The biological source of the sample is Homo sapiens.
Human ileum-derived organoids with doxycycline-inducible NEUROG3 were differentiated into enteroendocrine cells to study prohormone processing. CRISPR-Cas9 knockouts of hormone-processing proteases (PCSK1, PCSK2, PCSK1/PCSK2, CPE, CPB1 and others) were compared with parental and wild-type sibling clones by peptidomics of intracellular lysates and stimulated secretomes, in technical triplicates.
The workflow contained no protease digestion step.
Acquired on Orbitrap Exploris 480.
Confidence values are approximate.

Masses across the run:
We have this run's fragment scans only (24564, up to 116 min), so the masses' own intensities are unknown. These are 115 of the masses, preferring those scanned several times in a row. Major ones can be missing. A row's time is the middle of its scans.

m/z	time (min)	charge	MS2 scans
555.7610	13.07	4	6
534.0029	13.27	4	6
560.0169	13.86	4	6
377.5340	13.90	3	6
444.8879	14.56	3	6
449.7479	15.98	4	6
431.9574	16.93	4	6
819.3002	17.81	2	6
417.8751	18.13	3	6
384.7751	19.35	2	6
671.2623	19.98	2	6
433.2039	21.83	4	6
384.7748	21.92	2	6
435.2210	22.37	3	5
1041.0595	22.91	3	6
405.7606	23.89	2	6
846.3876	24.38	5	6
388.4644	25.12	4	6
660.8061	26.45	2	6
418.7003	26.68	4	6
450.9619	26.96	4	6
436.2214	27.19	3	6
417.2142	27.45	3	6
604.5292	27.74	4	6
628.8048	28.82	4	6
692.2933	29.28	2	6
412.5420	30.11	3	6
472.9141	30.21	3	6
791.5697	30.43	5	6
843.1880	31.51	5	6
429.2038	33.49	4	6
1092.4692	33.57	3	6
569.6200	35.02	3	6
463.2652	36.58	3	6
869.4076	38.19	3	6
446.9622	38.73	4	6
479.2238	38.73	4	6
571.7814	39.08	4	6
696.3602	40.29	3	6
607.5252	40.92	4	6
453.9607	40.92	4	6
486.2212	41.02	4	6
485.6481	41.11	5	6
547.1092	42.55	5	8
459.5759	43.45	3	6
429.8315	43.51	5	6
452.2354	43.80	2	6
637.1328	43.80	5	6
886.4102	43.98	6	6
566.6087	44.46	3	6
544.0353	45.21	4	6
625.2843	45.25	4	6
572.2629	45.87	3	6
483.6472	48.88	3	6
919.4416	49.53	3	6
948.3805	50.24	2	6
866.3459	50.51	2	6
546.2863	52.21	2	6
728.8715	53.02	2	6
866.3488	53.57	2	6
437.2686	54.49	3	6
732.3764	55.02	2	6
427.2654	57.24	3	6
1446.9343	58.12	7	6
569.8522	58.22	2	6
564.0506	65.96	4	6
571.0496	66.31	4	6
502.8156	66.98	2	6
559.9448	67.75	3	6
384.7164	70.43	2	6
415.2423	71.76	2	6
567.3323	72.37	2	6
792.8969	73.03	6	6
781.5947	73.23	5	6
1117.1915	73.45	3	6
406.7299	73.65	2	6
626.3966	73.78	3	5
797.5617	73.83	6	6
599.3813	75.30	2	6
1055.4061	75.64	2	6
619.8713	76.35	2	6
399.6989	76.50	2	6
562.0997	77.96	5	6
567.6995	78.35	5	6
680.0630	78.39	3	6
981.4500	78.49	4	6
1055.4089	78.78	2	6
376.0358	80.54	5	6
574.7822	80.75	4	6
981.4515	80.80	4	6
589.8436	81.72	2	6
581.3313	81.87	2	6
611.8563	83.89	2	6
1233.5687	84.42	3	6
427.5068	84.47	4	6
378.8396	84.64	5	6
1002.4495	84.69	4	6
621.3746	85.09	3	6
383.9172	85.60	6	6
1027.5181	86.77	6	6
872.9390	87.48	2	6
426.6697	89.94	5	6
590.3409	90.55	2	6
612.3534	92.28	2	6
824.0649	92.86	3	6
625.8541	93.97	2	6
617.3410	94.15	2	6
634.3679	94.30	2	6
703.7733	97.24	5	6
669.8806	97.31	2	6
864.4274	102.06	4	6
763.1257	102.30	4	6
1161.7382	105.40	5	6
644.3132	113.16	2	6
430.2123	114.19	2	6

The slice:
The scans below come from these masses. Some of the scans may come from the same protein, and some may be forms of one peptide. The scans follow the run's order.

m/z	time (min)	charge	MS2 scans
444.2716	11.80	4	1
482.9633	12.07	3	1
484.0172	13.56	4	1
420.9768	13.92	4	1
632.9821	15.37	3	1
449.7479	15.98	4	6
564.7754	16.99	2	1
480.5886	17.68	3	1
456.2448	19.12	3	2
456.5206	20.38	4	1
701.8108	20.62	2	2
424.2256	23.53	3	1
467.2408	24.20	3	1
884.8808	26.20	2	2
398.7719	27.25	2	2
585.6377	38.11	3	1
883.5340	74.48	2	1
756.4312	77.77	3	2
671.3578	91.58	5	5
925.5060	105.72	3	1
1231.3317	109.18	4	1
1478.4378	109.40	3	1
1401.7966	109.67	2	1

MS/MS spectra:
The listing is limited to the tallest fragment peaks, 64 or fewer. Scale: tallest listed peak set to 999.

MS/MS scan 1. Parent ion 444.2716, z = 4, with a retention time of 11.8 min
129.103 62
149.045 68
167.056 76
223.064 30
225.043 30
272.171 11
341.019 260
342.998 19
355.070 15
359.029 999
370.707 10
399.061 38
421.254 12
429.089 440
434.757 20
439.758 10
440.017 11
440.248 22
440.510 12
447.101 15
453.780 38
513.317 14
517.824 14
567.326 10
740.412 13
Peak labels: 272.171 [y2], 370.707 [b6++], 421.254 [b11+++], 434.757 [b7++], 439.758 [p-H2O++++], 440.017 [p-NH3++++], 453.780 [y8++], 513.317 [y4], 517.824 [y9++], 567.326 [b10++], 740.412 [b6]
Sequence: [-17.0265]-QRKESKKPPAKLQPR, 0.90
Source protein: Appetite-regulating hormone (GHRL, Q9UBU3)

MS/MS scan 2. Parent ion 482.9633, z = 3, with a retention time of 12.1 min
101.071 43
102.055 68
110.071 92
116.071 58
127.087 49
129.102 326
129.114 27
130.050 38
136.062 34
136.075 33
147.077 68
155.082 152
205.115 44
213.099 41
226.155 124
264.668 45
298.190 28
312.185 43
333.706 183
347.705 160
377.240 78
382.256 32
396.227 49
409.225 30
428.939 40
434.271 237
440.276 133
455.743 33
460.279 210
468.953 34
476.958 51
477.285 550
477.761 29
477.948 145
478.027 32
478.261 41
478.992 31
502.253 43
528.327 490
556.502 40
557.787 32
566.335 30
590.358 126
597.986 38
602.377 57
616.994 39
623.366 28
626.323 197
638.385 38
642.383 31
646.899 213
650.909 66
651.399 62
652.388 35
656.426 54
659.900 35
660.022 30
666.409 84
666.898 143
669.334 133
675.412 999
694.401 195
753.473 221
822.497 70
Peak labels: 101.071 [Imm-Q], 127.087 [a2], 129.114 [Imm-R], 130.050 [y1-NH3], 147.077 [y1], 155.082 [b2], 226.155 [PK internal], 264.668 [y4++], 312.185 [b6++], 347.705 [b7++], 377.240 [y6++], 382.256 [KPR internal], 396.227 [b8++], 460.279 [b9++], 476.958 [p-H2O+++], 477.285 [p-NH3+++], 528.327 [y4], 590.358 [y10++], 623.366 [b6], 638.385 [y11-NH3++], 642.383 [b12-NH3++], 646.899 [y11++], 650.909 [b12++], 656.426 [y5], 666.409 [a7], 666.898 [y12-NH3++], 675.412 [y12++], 694.401 [b7], 753.473 [y6]
Sequence: PGLARQAPKPRKQ, 0.99
Source protein: Dermcidin (DCD, P81605), a common contaminant

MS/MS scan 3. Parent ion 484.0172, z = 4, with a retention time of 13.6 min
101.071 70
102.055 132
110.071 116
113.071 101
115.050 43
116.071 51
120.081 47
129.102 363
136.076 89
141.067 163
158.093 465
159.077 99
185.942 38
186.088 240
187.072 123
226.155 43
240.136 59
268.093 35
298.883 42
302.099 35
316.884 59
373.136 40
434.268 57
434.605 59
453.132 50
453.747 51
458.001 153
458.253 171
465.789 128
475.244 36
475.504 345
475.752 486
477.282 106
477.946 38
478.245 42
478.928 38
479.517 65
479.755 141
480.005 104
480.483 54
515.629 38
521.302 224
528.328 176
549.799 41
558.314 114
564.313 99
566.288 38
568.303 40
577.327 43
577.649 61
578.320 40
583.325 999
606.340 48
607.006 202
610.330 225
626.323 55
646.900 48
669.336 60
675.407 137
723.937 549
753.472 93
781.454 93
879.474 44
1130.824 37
Against scan 2, this peptide measures about 486.17 Da heavier. Recurring here: that scan's y4, y6, y11++ and y12++.
Peak labels: 101.071 [Imm-Q], 102.055 [Imm-E], 158.093 [a2], 159.077 [GE-CO internal], 186.088 [b2], 187.072 [GE internal], 226.155 [PK internal], 302.099 [GED internal], 373.136 [AGED internal], 479.517 [p-H2O++++], 479.755 [p-NH3++++], 480.005 [p-NH3++++ isotope], 521.302 [y14+++], 528.328 [y4], 564.313 [y15+++], 583.325 [y16+++], 607.006 [y17+++], 646.900 [y11++], 675.407 [y12++], 723.937 [y13++], 753.472 [y6], 781.454 [y14++]
Sequence: NAGEDPGLARQAPKPRKQ, 0.99
Source protein: Dermcidin (DCD, P81605), a common contaminant

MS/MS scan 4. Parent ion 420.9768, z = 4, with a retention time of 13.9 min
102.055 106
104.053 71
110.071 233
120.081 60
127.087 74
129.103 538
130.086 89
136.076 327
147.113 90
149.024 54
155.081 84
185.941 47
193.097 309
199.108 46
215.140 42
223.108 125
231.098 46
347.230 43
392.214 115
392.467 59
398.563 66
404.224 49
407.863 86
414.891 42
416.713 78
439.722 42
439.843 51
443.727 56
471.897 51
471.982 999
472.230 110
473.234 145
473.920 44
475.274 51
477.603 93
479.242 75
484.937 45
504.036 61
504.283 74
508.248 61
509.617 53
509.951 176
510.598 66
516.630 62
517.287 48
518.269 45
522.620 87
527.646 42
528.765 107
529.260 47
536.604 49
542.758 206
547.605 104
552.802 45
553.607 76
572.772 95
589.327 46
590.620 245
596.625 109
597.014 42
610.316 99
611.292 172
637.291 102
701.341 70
Peak labels: 102.055 [Imm-E], 110.071 [Imm-H], 129.103 [y1-H2O], 130.086 [y1-NH3], 147.113 [y1], 347.230 [y3], 398.563 [y11+++], 407.863 [b11+++], 479.242 [b13+++], 542.758 [b10++], 611.292 [b11++]
Sequence: SREDSQRPGAHLTVK, 0.90
Source protein: Heterogeneous nuclear ribonucleoprotein A1 (HNRNPA1, P09651) (or a close relative)

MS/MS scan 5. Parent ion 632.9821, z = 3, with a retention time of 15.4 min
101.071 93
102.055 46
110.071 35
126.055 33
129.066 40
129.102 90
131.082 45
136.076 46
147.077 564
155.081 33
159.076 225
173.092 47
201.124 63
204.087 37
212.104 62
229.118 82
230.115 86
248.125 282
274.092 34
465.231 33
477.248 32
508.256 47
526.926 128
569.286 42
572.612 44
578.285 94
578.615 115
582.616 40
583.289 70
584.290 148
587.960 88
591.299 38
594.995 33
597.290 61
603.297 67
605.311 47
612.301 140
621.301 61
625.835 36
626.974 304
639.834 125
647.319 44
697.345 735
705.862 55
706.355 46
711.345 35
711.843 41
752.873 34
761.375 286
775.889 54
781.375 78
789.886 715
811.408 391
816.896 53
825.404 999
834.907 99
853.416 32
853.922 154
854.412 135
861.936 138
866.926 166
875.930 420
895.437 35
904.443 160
Peak labels: 101.071 [Imm-Q], 102.055 [Imm-E], 129.066 [y2-H2O], 131.082 [TG-CO internal], 147.077 [y2], 155.081 [AT-H2O internal], 159.076 [TG internal], 173.092 [AT internal], 201.124 [a2], 229.118 [b2], 230.115 [y3-H2O], 248.125 [y3], 626.974 [p-H2O+++], 639.834 [b11++], 697.345 [b12++], 761.375 [b13++], 781.375 [b14-NH3++], 789.886 [b14++], 816.896 [b15-NH3++], 825.404 [b15++], 834.907 [y16++], 866.926 [b16-H2O++], 875.930 [b16++], 895.437 [b17-H2O++], 904.443 [b17++]
Sequence: VEPDRRNQSPVDQGATGA, 0.99
Source protein: Syndecan-1 (SDC1, P18827)

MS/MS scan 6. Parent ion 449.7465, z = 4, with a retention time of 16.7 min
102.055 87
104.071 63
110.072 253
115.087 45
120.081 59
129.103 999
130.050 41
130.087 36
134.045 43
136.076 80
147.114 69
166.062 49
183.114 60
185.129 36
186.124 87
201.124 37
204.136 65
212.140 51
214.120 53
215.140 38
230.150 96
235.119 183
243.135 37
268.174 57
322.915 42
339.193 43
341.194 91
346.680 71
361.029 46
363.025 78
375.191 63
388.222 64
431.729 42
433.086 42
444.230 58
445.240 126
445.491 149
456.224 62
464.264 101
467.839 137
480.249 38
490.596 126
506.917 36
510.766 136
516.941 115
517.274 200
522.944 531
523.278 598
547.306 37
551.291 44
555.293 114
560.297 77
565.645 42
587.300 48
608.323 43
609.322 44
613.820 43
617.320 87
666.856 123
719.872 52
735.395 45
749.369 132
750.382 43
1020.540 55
Peak labels: 102.055 [Imm-E], 129.103 [y1-H2O], 130.087 [y1-NH3], 136.076 [Imm-Y], 147.114 [y1], 204.136 [y2], 230.150 [a2], 375.191 [b6++], 431.729 [y8++], 445.240 [p-H2O++++], 445.491 [p-NH3++++], 666.856 [b12-NH3++], 749.369 [b6]
Sequence: KEEYAKGKIKSSQDGK, 0.70
Source protein: Myosin-3 (MYH3, P11055), if the peptide is right

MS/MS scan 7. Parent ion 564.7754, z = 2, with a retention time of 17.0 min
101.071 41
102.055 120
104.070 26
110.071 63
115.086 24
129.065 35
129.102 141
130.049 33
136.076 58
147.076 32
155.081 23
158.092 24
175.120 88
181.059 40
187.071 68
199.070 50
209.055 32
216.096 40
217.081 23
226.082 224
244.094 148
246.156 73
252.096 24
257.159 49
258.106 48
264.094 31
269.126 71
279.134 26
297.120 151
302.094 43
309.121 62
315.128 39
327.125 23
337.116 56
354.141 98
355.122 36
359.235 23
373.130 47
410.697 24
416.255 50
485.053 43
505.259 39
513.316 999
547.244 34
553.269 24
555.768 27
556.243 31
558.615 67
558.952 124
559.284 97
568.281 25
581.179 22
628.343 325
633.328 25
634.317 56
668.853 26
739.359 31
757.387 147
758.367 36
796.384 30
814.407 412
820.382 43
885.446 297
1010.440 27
Peak labels: 101.071 [AG-CO internal], 102.055 [a1], 129.065 [AG internal], 155.081 [PG internal], 158.092 [y1-NH3], 175.120 [y1], 187.071 [GE internal], 216.096 [a2], 226.082 [b2-H2O], 244.094 [b2], 246.156 [y2], 257.159 [y5++], 297.120 [b3-H2O], 315.128 [b3], 354.141 [b4-H2O], 355.122 [b4-NH3], 513.316 [y5], 555.768 [p-H2O++], 628.343 [y6], 757.387 [y7], 814.407 [y8], 885.446 [y9]
Sequence: ENAGEDPGLAR, 0.90
Source protein: Dermcidin (DCD, P81605), a common contaminant

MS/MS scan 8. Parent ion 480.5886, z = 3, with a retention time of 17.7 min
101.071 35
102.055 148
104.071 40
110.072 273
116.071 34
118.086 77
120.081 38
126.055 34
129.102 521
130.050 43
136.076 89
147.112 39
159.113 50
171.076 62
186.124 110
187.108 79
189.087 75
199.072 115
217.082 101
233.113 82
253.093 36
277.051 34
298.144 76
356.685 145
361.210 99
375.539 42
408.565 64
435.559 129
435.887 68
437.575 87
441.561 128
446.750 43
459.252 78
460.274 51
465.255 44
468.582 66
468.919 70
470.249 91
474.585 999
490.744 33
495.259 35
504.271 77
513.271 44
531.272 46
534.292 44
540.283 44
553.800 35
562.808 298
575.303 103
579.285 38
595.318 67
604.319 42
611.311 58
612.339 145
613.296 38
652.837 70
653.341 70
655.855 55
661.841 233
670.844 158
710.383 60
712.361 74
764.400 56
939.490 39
Peak labels: 102.055 [a1], 110.072 [Imm-H], 118.086 [y1], 159.113 [SV-CO internal], 186.124 [GK internal], 187.108 [SV internal], 189.087 [a2], 199.072 [b2-H2O], 217.082 [b2], 233.113 [y2], 253.093 [HD internal], 298.144 [b3-H2O], 356.685 [y6++], 361.210 [y3], 375.539 [y11+++], 408.565 [y12+++], 437.575 [y13+++], 460.274 [y4], 470.249 [y9++], 474.585 [p-H2O+++], 490.744 [b10++], 531.272 [b11-H2O++], 534.292 [y10++], 540.283 [b11++], 553.800 [y11-H2O++], 562.808 [y11++], 575.303 [y5], 595.318 [b12-H2O++], 604.319 [b12++], 611.311 [b7-H2O], 612.339 [y12++], 652.837 [b13-H2O++], 653.341 [b13-H2O++ isotope], 655.855 [y13++], 661.841 [b13++], 710.383 [b8-H2O], 712.361 [y6], 939.490 [y9]
Sequence: ESVGKGAVHDVKDV, 0.99
Source protein: Dermcidin (DCD, P81605), a common contaminant

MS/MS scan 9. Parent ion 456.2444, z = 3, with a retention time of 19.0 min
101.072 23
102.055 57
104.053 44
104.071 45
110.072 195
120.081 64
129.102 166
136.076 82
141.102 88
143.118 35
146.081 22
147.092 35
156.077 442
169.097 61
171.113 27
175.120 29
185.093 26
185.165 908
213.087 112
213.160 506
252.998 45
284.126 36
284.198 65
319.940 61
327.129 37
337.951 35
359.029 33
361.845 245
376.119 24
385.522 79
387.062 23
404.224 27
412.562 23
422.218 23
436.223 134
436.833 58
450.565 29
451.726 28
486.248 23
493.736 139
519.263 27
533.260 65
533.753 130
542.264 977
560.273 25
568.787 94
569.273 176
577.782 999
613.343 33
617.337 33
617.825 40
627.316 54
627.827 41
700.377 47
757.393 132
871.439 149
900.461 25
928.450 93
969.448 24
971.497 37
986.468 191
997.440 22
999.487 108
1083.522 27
Peak labels: 110.072 [Imm-H], 141.102 [AP-CO internal], 143.118 [VA-CO internal], 156.077 [y1], 169.097 [AP internal], 171.113 [VA internal], 185.093 [PD-CO internal], 185.165 [a2], 213.087 [PD internal], 213.160 [b2], 284.126 [APD internal], 284.198 [b3], 327.129 [PDN internal], 361.845 [y10+++], 385.522 [y11+++], 436.223 [y8++], 450.565 [p-NH3+++], 493.736 [y9++], 533.260 [y10-H2O++], 533.753 [y10-NH3++], 542.264 [y10++], 569.273 [y11-NH3++], 577.782 [y11++], 613.343 [y5], 627.316 [y12++], 700.377 [y6], 757.393 [y7], 871.439 [y8], 969.448 [y9-NH3], 986.468 [y9], 1083.522 [y10]
Sequence: LVAPDNGSSRTLH, 0.99
Source protein: RELT-like protein 1 (RELL1, Q8IUW5)

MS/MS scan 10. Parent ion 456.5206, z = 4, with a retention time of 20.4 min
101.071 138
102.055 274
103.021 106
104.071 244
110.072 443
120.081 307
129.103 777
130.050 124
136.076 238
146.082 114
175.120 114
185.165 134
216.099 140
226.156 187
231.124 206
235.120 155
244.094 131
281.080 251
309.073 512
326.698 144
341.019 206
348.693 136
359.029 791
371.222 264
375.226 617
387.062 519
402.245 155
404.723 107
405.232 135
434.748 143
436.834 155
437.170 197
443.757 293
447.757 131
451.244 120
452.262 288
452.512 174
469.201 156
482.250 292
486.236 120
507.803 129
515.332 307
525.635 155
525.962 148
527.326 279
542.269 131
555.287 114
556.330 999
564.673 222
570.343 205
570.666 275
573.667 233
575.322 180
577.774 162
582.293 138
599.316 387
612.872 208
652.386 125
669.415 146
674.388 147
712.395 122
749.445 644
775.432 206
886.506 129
Peak labels: 101.071 [Imm-Q], 102.055 [Imm-E], 110.072 [Imm-H], 130.050 [y1-NH3], 216.099 [a2], 226.156 [PK internal], 235.120 [HP internal], 244.094 [b2], 326.698 [y5++], 371.222 [y9+++], 375.226 [y6++], 402.245 [y3], 405.232 [b7++], 443.757 [y7++], 452.262 [p-NH3++++], 452.512 [p-NH3++++ isotope], 469.201 [b4-NH3], 486.236 [b4], 507.803 [y8++], 515.332 [y4], 527.326 [y13+++], 556.330 [y9++], 570.343 [y14+++], 582.293 [b5-NH3], 599.316 [b5], 612.872 [y10++], 652.386 [y5], 669.415 [y11++], 712.395 [b6], 749.445 [y6], 886.506 [y7]
Sequence: NENKLLPKHPHLVRQ, 0.99
Source protein: Desmoglein-2 (DSG2, Q14126)

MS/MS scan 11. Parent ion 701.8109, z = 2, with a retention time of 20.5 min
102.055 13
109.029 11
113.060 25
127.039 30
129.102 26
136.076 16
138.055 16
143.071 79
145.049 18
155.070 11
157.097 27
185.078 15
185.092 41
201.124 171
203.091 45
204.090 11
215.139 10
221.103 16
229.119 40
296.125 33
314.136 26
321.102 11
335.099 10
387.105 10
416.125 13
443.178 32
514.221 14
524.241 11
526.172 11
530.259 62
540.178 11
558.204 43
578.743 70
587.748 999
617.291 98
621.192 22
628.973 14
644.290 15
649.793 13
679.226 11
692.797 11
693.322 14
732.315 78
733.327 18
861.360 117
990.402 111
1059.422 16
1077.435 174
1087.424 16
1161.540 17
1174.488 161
Peak labels: 102.055 [Imm-E], 157.097 [PS-CO internal], 185.092 [PS internal], 201.124 [a2], 229.119 [b2], 296.125 [PSE-H2O internal], 314.136 [PSE internal], 443.178 [PSEE internal], 524.241 [b5-H2O], 530.259 [y4], 558.204 [PSEED internal], 578.743 [y10-H2O++], 587.748 [y10++], 617.291 [y5], 644.290 [y11++], 692.797 [p-H2O++], 732.315 [y6], 861.360 [y7], 990.402 [y8], 1059.422 [y9-H2O], 1077.435 [y9], 1174.488 [y10]
Sequence: DLPSEEDSPREE, 0.99
Source protein: Carbonic anhydrase 9 (CA9, Q16790)

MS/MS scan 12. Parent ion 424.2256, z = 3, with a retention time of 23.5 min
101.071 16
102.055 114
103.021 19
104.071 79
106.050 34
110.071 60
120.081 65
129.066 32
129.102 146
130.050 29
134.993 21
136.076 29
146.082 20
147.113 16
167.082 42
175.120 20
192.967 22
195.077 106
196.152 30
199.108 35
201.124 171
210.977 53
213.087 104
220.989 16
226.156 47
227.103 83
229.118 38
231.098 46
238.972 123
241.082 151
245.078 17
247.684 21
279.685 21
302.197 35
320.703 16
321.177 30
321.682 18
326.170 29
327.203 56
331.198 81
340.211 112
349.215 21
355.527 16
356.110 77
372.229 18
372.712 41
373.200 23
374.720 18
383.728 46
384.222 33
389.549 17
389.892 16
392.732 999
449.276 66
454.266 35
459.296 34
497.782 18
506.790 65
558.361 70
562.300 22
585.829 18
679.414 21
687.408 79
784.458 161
Peak labels: 102.055 [a1], 106.050 [y1], 199.108 [PE-CO internal], 201.124 [DL-CO internal], 226.156 [KP internal], 227.103 [PE internal], 229.118 [DL internal], 231.098 [a2], 241.082 [b2-H2O], 245.078 [ED internal], 279.685 [y5++], 326.170 [DLP internal], 331.198 [y3], 356.110 [b3-H2O], 383.728 [y7-H2O++], 384.222 [y7-NH3++], 392.732 [y7++], 449.276 [y8++], 454.266 [PEVK internal], 459.296 [y4], 497.782 [y9-H2O++], 506.790 [y9++], 558.361 [y5], 562.300 [y10-H2O++], 679.414 [PEVKPK internal], 687.408 [y6], 784.458 [y7]
Sequence: EEDLPEVKPKS, 0.99
Source protein: Carbonic anhydrase 9 (CA9, Q16790)

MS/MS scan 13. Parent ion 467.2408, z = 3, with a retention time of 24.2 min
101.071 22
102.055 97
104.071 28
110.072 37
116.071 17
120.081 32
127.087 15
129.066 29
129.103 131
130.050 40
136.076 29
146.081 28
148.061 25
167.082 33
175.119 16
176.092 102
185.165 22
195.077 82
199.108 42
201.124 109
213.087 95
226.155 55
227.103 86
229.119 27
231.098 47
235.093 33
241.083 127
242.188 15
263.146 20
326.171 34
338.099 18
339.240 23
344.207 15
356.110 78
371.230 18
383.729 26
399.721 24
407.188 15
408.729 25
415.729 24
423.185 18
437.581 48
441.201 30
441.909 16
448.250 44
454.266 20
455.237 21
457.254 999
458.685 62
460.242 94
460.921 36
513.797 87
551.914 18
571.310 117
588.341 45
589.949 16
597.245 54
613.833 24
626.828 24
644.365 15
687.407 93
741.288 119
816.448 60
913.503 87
Relative to scan 12, this peptide measures about 129.05 Da heavier. Moved by the same mass, divided by the ion's charge: scan 12's y1 to 235.093 (y2 here), y3 to 460.242 (y4 here), y4 to 588.341 (y5 here), y5 to 687.407 (y6 here), y5++ to 344.207 (y6++ here).
Peak labels: 102.055 [a1], 130.050 [y1-H2O], 148.061 [y1], 199.108 [PE-CO internal], 201.124 [DL-CO internal], 226.155 [KP internal], 227.103 [PE internal], 229.119 [DL internal], 231.098 [a2], 235.093 [y2], 241.083 [b2-H2O], 326.171 [DLP internal], 344.207 [y6++], 356.110 [b3-H2O], 399.721 [y7-H2O++], 408.729 [y7++], 448.250 [y8-H2O++], 454.266 [PEVK internal], 457.254 [y8++], 460.242 [y4], 513.797 [y9++], 571.310 [y10++], 588.341 [y5], 626.828 [b11++], 687.407 [y6], 816.448 [y7], 913.503 [y8]
Sequence: EEDLPEVKPKSE, 0.99
Source protein: Carbonic anhydrase 9 (CA9, Q16790)

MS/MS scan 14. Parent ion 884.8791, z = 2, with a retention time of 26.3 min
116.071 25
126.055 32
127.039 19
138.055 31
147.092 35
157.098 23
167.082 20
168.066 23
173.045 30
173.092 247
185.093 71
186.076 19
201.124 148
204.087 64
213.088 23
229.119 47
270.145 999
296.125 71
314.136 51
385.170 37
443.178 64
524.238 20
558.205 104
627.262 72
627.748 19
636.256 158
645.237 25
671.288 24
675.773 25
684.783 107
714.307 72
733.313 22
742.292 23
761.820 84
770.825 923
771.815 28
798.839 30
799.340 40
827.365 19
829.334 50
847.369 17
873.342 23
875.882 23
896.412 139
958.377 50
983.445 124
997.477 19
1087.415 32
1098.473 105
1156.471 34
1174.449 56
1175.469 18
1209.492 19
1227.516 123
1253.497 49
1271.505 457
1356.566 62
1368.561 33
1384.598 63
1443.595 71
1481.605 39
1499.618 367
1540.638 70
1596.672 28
Against scan 11, this peptide measures about 366.14 Da heavier. Shared peaks include scan 11's b2. Moved by the same mass: scan 11's y4 to 896.412 (y8 here), y5 to 983.445 (y9 here), y6 to 1098.473 (y10 here), y7 to 1227.516 (y11 here), y8 to 1356.566 (y12 here).
Peak labels: 157.098 [PS-CO internal], 167.082 [PS-H2O internal], 173.092 [y2], 185.093 [PS internal], 201.124 [a2], 213.088 [DP internal], 229.119 [b2], 270.145 [y3], 296.125 [PSE-H2O internal], 314.136 [PSE internal], 385.170 [y4], 443.178 [PSEE internal], 524.238 [b5-H2O], 558.205 [PSEED internal], 645.237 [PSEEDS internal], 671.288 [b6], 761.820 [y14-H2O++], 770.825 [y14++], 798.839 [b14++], 799.340 [b14++ isotope], 827.365 [y15++], 847.369 [b15++], 873.342 [b8], 875.882 [p-H2O++], 896.412 [y8], 983.445 [y9], 1098.473 [y10], 1227.516 [y11], 1356.566 [y12], 1384.598 [b12], 1443.595 [y13], 1481.605 [b13-H2O], 1499.618 [b13], 1540.638 [y14], 1596.672 [b14]
Sequence: DLPSEEDSPREEDPPG, 0.99
Source protein: Carbonic anhydrase 9 (CA9, Q16790)

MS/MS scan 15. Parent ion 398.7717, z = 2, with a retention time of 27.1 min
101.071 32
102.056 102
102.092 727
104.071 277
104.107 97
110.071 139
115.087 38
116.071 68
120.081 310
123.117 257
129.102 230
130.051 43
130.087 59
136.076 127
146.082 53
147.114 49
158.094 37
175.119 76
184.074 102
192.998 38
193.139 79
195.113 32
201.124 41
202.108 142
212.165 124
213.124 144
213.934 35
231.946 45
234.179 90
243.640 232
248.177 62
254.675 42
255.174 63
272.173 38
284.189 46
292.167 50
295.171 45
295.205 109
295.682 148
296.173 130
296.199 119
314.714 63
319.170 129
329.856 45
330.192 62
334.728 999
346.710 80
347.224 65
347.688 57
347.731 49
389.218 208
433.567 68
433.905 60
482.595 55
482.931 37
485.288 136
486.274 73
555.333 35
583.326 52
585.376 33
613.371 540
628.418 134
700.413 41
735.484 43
Peak labels: -
Sequence: no peptide assigned

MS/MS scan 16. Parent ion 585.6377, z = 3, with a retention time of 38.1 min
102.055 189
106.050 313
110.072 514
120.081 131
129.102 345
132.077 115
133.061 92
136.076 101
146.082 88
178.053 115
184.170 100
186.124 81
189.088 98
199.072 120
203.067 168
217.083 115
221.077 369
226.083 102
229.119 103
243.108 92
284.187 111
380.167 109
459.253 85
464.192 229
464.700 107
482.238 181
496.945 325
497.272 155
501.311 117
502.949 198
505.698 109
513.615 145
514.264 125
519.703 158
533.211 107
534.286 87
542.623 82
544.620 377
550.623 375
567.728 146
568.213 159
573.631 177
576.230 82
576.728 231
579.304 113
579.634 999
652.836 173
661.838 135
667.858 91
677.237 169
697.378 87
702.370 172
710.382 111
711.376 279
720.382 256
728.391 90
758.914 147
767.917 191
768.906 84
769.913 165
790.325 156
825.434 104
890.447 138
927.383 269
Relative to scan 8, this peptide measures about 315.15 Da heavier. Shared peaks include scan 8's b2 and b13++. Shifted by that mass, divided by the ion's charge: scan 8's y5 to 890.447 (y8 here), y6++ to 514.264 (y9++ here), y11++ to 720.382 (y14++ here), y12++ to 769.913 (y15++ here), y12+++ to 513.615 (y15+++ here).
Peak labels: 102.055 [a1], 106.050 [y1], 110.072 [Imm-H], 186.124 [GK internal], 189.088 [a2], 199.072 [b2-H2O], 203.067 [y2-H2O], 217.083 [b2], 221.077 [y2], 229.119 [LD internal], 482.238 [b10-NH3++], 513.615 [y15+++], 514.264 [y9++], 542.623 [y16+++], 579.634 [p-H2O+++], 652.836 [b13-H2O++], 661.838 [b13++], 702.370 [b14-H2O++], 710.382 [b8-H2O], 711.376 [b14++], 720.382 [y14++], 728.391 [b8], 758.914 [b15-H2O++], 767.917 [b15++], 769.913 [y15++], 825.434 [b16++], 890.447 [y8]
Sequence: ESVGKGAVHDVKDVLDS, 0.99
Source protein: Dermcidin (DCD, P81605), a common contaminant

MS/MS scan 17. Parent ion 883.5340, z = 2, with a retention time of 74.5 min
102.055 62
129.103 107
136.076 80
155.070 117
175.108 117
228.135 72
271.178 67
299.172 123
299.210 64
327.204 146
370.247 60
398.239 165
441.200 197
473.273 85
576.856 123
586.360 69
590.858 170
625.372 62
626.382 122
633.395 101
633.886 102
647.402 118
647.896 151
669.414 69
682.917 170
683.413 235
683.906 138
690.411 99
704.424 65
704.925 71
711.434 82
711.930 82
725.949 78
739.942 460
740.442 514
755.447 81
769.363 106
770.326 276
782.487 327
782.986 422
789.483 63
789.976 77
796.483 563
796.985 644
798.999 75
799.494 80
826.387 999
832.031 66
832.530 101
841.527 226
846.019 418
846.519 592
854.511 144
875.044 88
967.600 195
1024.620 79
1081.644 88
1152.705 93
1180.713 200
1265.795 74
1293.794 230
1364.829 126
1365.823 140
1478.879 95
Peak labels: 102.055 [Imm-E], 175.108 [y2], 228.135 [LGG internal], 299.172 [IAGG internal], 327.204 [y4-H2O], 473.273 [y6], 586.360 [y7], 590.858 [b11++], 647.402 [b12++], 682.917 [b13++], 683.413 [b13++ isotope], 704.424 [y15-NH3++], 704.925 [y15-NH3++ isotope], 711.434 [b14++], 711.930 [b14++ isotope], 739.942 [b15++], 740.442 [b15++ isotope], 755.447 [b6], 796.483 [b16++], 796.985 [b16++ isotope], 846.019 [b17++], 846.519 [b17++ isotope], 854.511 [b7], 967.600 [b8], 1024.620 [b9], 1081.644 [b10], 1180.713 [b11], 1265.795 [a12], 1293.794 [b12], 1364.829 [b13], 1365.823 [b13 isotope], 1478.879 [b15]
Sequence: LLDRKEVLGGVIAGGLVG, 0.99
Source protein: Syndecan-1 (SDC1, P18827)

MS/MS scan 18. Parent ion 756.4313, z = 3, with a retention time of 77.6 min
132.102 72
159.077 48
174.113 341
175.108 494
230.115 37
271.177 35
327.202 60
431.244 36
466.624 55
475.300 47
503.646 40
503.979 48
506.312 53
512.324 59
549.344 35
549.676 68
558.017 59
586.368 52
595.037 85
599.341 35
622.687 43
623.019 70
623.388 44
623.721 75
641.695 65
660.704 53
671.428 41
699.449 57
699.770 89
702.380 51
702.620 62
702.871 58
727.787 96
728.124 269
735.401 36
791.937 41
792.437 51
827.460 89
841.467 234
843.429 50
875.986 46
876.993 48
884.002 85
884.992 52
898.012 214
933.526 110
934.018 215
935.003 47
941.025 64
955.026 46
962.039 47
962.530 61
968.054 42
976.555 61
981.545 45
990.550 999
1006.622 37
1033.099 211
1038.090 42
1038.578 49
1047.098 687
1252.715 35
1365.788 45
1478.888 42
Relative to scan 17, the neutral mass is about 501.22 Da heavier. The peaks in common include that scan's y2. Shifted by that mass, divided by the ion's charge: scan 17's b11++ to 841.467 (b17++ here), b12++ to 898.012 (b18++ here), b13++ to 933.526 (b19++ here), b14++ to 962.039 (b20++ here), b15++ to 990.550 (b21++ here).
Peak labels: 159.077 [b2], 175.108 [y2], 230.115 [b3], 327.202 [y4-H2O], 791.937 [b16++], 792.437 [b16++ isotope], 841.467 [b17++], 843.429 [b9], 898.012 [b18++], 933.526 [b19++], 962.039 [b20++], 981.545 [b21-H2O++], 990.550 [b21++], 1038.090 [b22-H2O++], 1038.578 [b22-NH3++], 1047.098 [b22++]
Sequence: TGASQGLLDRKEVLGGVIAGGLVG, 0.90
Source protein: Syndecan-1 (SDC1, P18827)

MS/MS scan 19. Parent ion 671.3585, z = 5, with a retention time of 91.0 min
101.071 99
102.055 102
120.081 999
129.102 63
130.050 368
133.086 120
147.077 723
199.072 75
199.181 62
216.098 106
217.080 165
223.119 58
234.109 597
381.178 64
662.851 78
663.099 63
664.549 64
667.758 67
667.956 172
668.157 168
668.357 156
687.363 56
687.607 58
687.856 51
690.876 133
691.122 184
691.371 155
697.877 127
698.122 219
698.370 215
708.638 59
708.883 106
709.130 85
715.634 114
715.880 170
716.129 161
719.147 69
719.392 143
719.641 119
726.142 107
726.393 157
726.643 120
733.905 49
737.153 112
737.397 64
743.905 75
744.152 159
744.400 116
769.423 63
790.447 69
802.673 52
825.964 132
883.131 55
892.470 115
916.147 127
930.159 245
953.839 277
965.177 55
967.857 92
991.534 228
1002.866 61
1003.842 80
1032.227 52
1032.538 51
Peak labels: -
Sequence: not identified

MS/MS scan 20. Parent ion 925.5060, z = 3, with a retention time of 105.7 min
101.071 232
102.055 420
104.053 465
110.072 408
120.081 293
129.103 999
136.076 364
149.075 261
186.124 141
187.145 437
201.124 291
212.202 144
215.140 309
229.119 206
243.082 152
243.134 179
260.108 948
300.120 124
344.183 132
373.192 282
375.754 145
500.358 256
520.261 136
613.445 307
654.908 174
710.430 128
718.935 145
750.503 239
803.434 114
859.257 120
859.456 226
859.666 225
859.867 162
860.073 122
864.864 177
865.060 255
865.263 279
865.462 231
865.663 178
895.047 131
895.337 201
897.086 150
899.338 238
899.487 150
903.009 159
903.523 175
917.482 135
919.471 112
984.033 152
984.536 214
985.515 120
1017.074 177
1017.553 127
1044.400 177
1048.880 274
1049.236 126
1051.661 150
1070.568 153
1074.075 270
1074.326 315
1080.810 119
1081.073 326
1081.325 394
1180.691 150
Peak labels: -
Sequence: no reliable match

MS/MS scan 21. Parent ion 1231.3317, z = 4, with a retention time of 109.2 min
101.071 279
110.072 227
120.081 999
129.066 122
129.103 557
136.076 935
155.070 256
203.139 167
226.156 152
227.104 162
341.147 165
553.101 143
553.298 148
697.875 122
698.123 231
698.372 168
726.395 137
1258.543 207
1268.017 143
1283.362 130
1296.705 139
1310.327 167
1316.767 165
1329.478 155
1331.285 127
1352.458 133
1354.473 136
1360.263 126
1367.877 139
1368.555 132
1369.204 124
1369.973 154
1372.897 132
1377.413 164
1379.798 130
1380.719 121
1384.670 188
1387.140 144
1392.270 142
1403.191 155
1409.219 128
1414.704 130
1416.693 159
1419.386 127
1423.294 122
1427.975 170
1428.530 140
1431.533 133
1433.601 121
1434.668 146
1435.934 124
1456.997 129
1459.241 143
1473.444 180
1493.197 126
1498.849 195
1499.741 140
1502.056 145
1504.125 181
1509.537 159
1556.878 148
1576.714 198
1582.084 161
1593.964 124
Peak labels: -
Sequence: unassigned

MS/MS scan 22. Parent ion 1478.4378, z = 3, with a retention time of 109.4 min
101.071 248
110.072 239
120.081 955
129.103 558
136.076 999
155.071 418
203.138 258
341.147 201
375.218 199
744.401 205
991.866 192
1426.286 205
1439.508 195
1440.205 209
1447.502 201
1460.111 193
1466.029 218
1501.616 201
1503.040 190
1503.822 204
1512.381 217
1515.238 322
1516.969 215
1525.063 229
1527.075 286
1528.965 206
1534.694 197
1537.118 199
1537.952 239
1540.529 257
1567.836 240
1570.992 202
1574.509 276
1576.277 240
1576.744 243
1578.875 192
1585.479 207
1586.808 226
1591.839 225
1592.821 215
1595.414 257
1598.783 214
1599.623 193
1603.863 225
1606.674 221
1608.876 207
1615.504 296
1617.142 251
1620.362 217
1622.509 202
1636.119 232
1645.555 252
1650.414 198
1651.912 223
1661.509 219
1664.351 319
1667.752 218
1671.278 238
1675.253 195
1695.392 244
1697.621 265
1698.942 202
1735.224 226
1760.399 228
Peak labels: -
Sequence: unknown

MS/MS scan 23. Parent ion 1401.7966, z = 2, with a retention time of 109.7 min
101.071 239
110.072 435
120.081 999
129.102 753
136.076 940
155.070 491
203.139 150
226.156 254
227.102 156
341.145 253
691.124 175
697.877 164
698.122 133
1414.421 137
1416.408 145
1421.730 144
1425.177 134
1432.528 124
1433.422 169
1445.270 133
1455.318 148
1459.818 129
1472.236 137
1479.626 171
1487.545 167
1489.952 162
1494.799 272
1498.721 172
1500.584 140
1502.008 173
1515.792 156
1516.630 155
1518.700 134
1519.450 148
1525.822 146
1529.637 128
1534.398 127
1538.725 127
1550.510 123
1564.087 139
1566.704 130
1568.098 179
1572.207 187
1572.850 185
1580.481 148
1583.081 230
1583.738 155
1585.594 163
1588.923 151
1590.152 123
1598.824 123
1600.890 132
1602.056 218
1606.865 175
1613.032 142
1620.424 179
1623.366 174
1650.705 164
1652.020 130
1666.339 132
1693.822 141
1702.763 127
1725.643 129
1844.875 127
Peak labels: -
Sequence: no reliable match

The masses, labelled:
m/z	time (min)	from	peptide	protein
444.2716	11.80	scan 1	[-17.0265]-QRKESKKPPAKLQPR	GHRL
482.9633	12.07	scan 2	PGLARQAPKPRKQ	DCD, a contaminant
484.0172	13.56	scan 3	NAGEDPGLARQAPKPRKQ	DCD, a contaminant
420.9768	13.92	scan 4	SREDSQRPGAHLTVK	HNRNPA1 (or a close relative)
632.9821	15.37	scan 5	VEPDRRNQSPVDQGATGA	SDC1
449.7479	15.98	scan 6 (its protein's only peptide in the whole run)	KEEYAKGKIKSSQDGK (uncertain)	MYH3, if the peptide is right (rests on one peptide)
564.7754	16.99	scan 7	ENAGEDPGLAR	DCD, a contaminant
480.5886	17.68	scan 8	ESVGKGAVHDVKDV	DCD, a contaminant
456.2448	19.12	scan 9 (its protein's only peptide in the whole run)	LVAPDNGSSRTLH	RELL1 (rests on one peptide)
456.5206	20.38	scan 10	NENKLLPKHPHLVRQ	DSG2
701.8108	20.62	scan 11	DLPSEEDSPREE	CA9
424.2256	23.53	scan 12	EEDLPEVKPKS	CA9
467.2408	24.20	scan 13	EEDLPEVKPKSE	CA9
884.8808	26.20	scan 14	DLPSEEDSPREEDPPG	CA9
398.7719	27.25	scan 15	not assigned	-
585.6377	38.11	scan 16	ESVGKGAVHDVKDVLDS	DCD, a contaminant
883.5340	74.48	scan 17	LLDRKEVLGGVIAGGLVG	SDC1
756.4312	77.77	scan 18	TGASQGLLDRKEVLGGVIAGGLVG	SDC1
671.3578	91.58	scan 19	not assigned	-
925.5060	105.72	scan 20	not assigned	-
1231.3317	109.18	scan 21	not assigned	-
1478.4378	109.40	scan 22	not assigned	-
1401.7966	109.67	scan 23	not assigned	-

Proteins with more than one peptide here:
- Scans 2, 3, 7, 8 and 16: 5 peptides of Dermcidin (DCD, P81605), a common contaminant. These scans cover residues 43-61 and 92-108 of its 110 residues.
- Scans 5, 17 and 18: 3 peptides of Syndecan-1 (SDC1, P18827). These scans cover residues 225-263 of its 310 residues.
- Scans 11, 12, 13 and 14: 4 peptides of Carbonic anhydrase 9 (CA9, Q16790). These scans cover residues 64-79 and 92-103 of its 459 residues.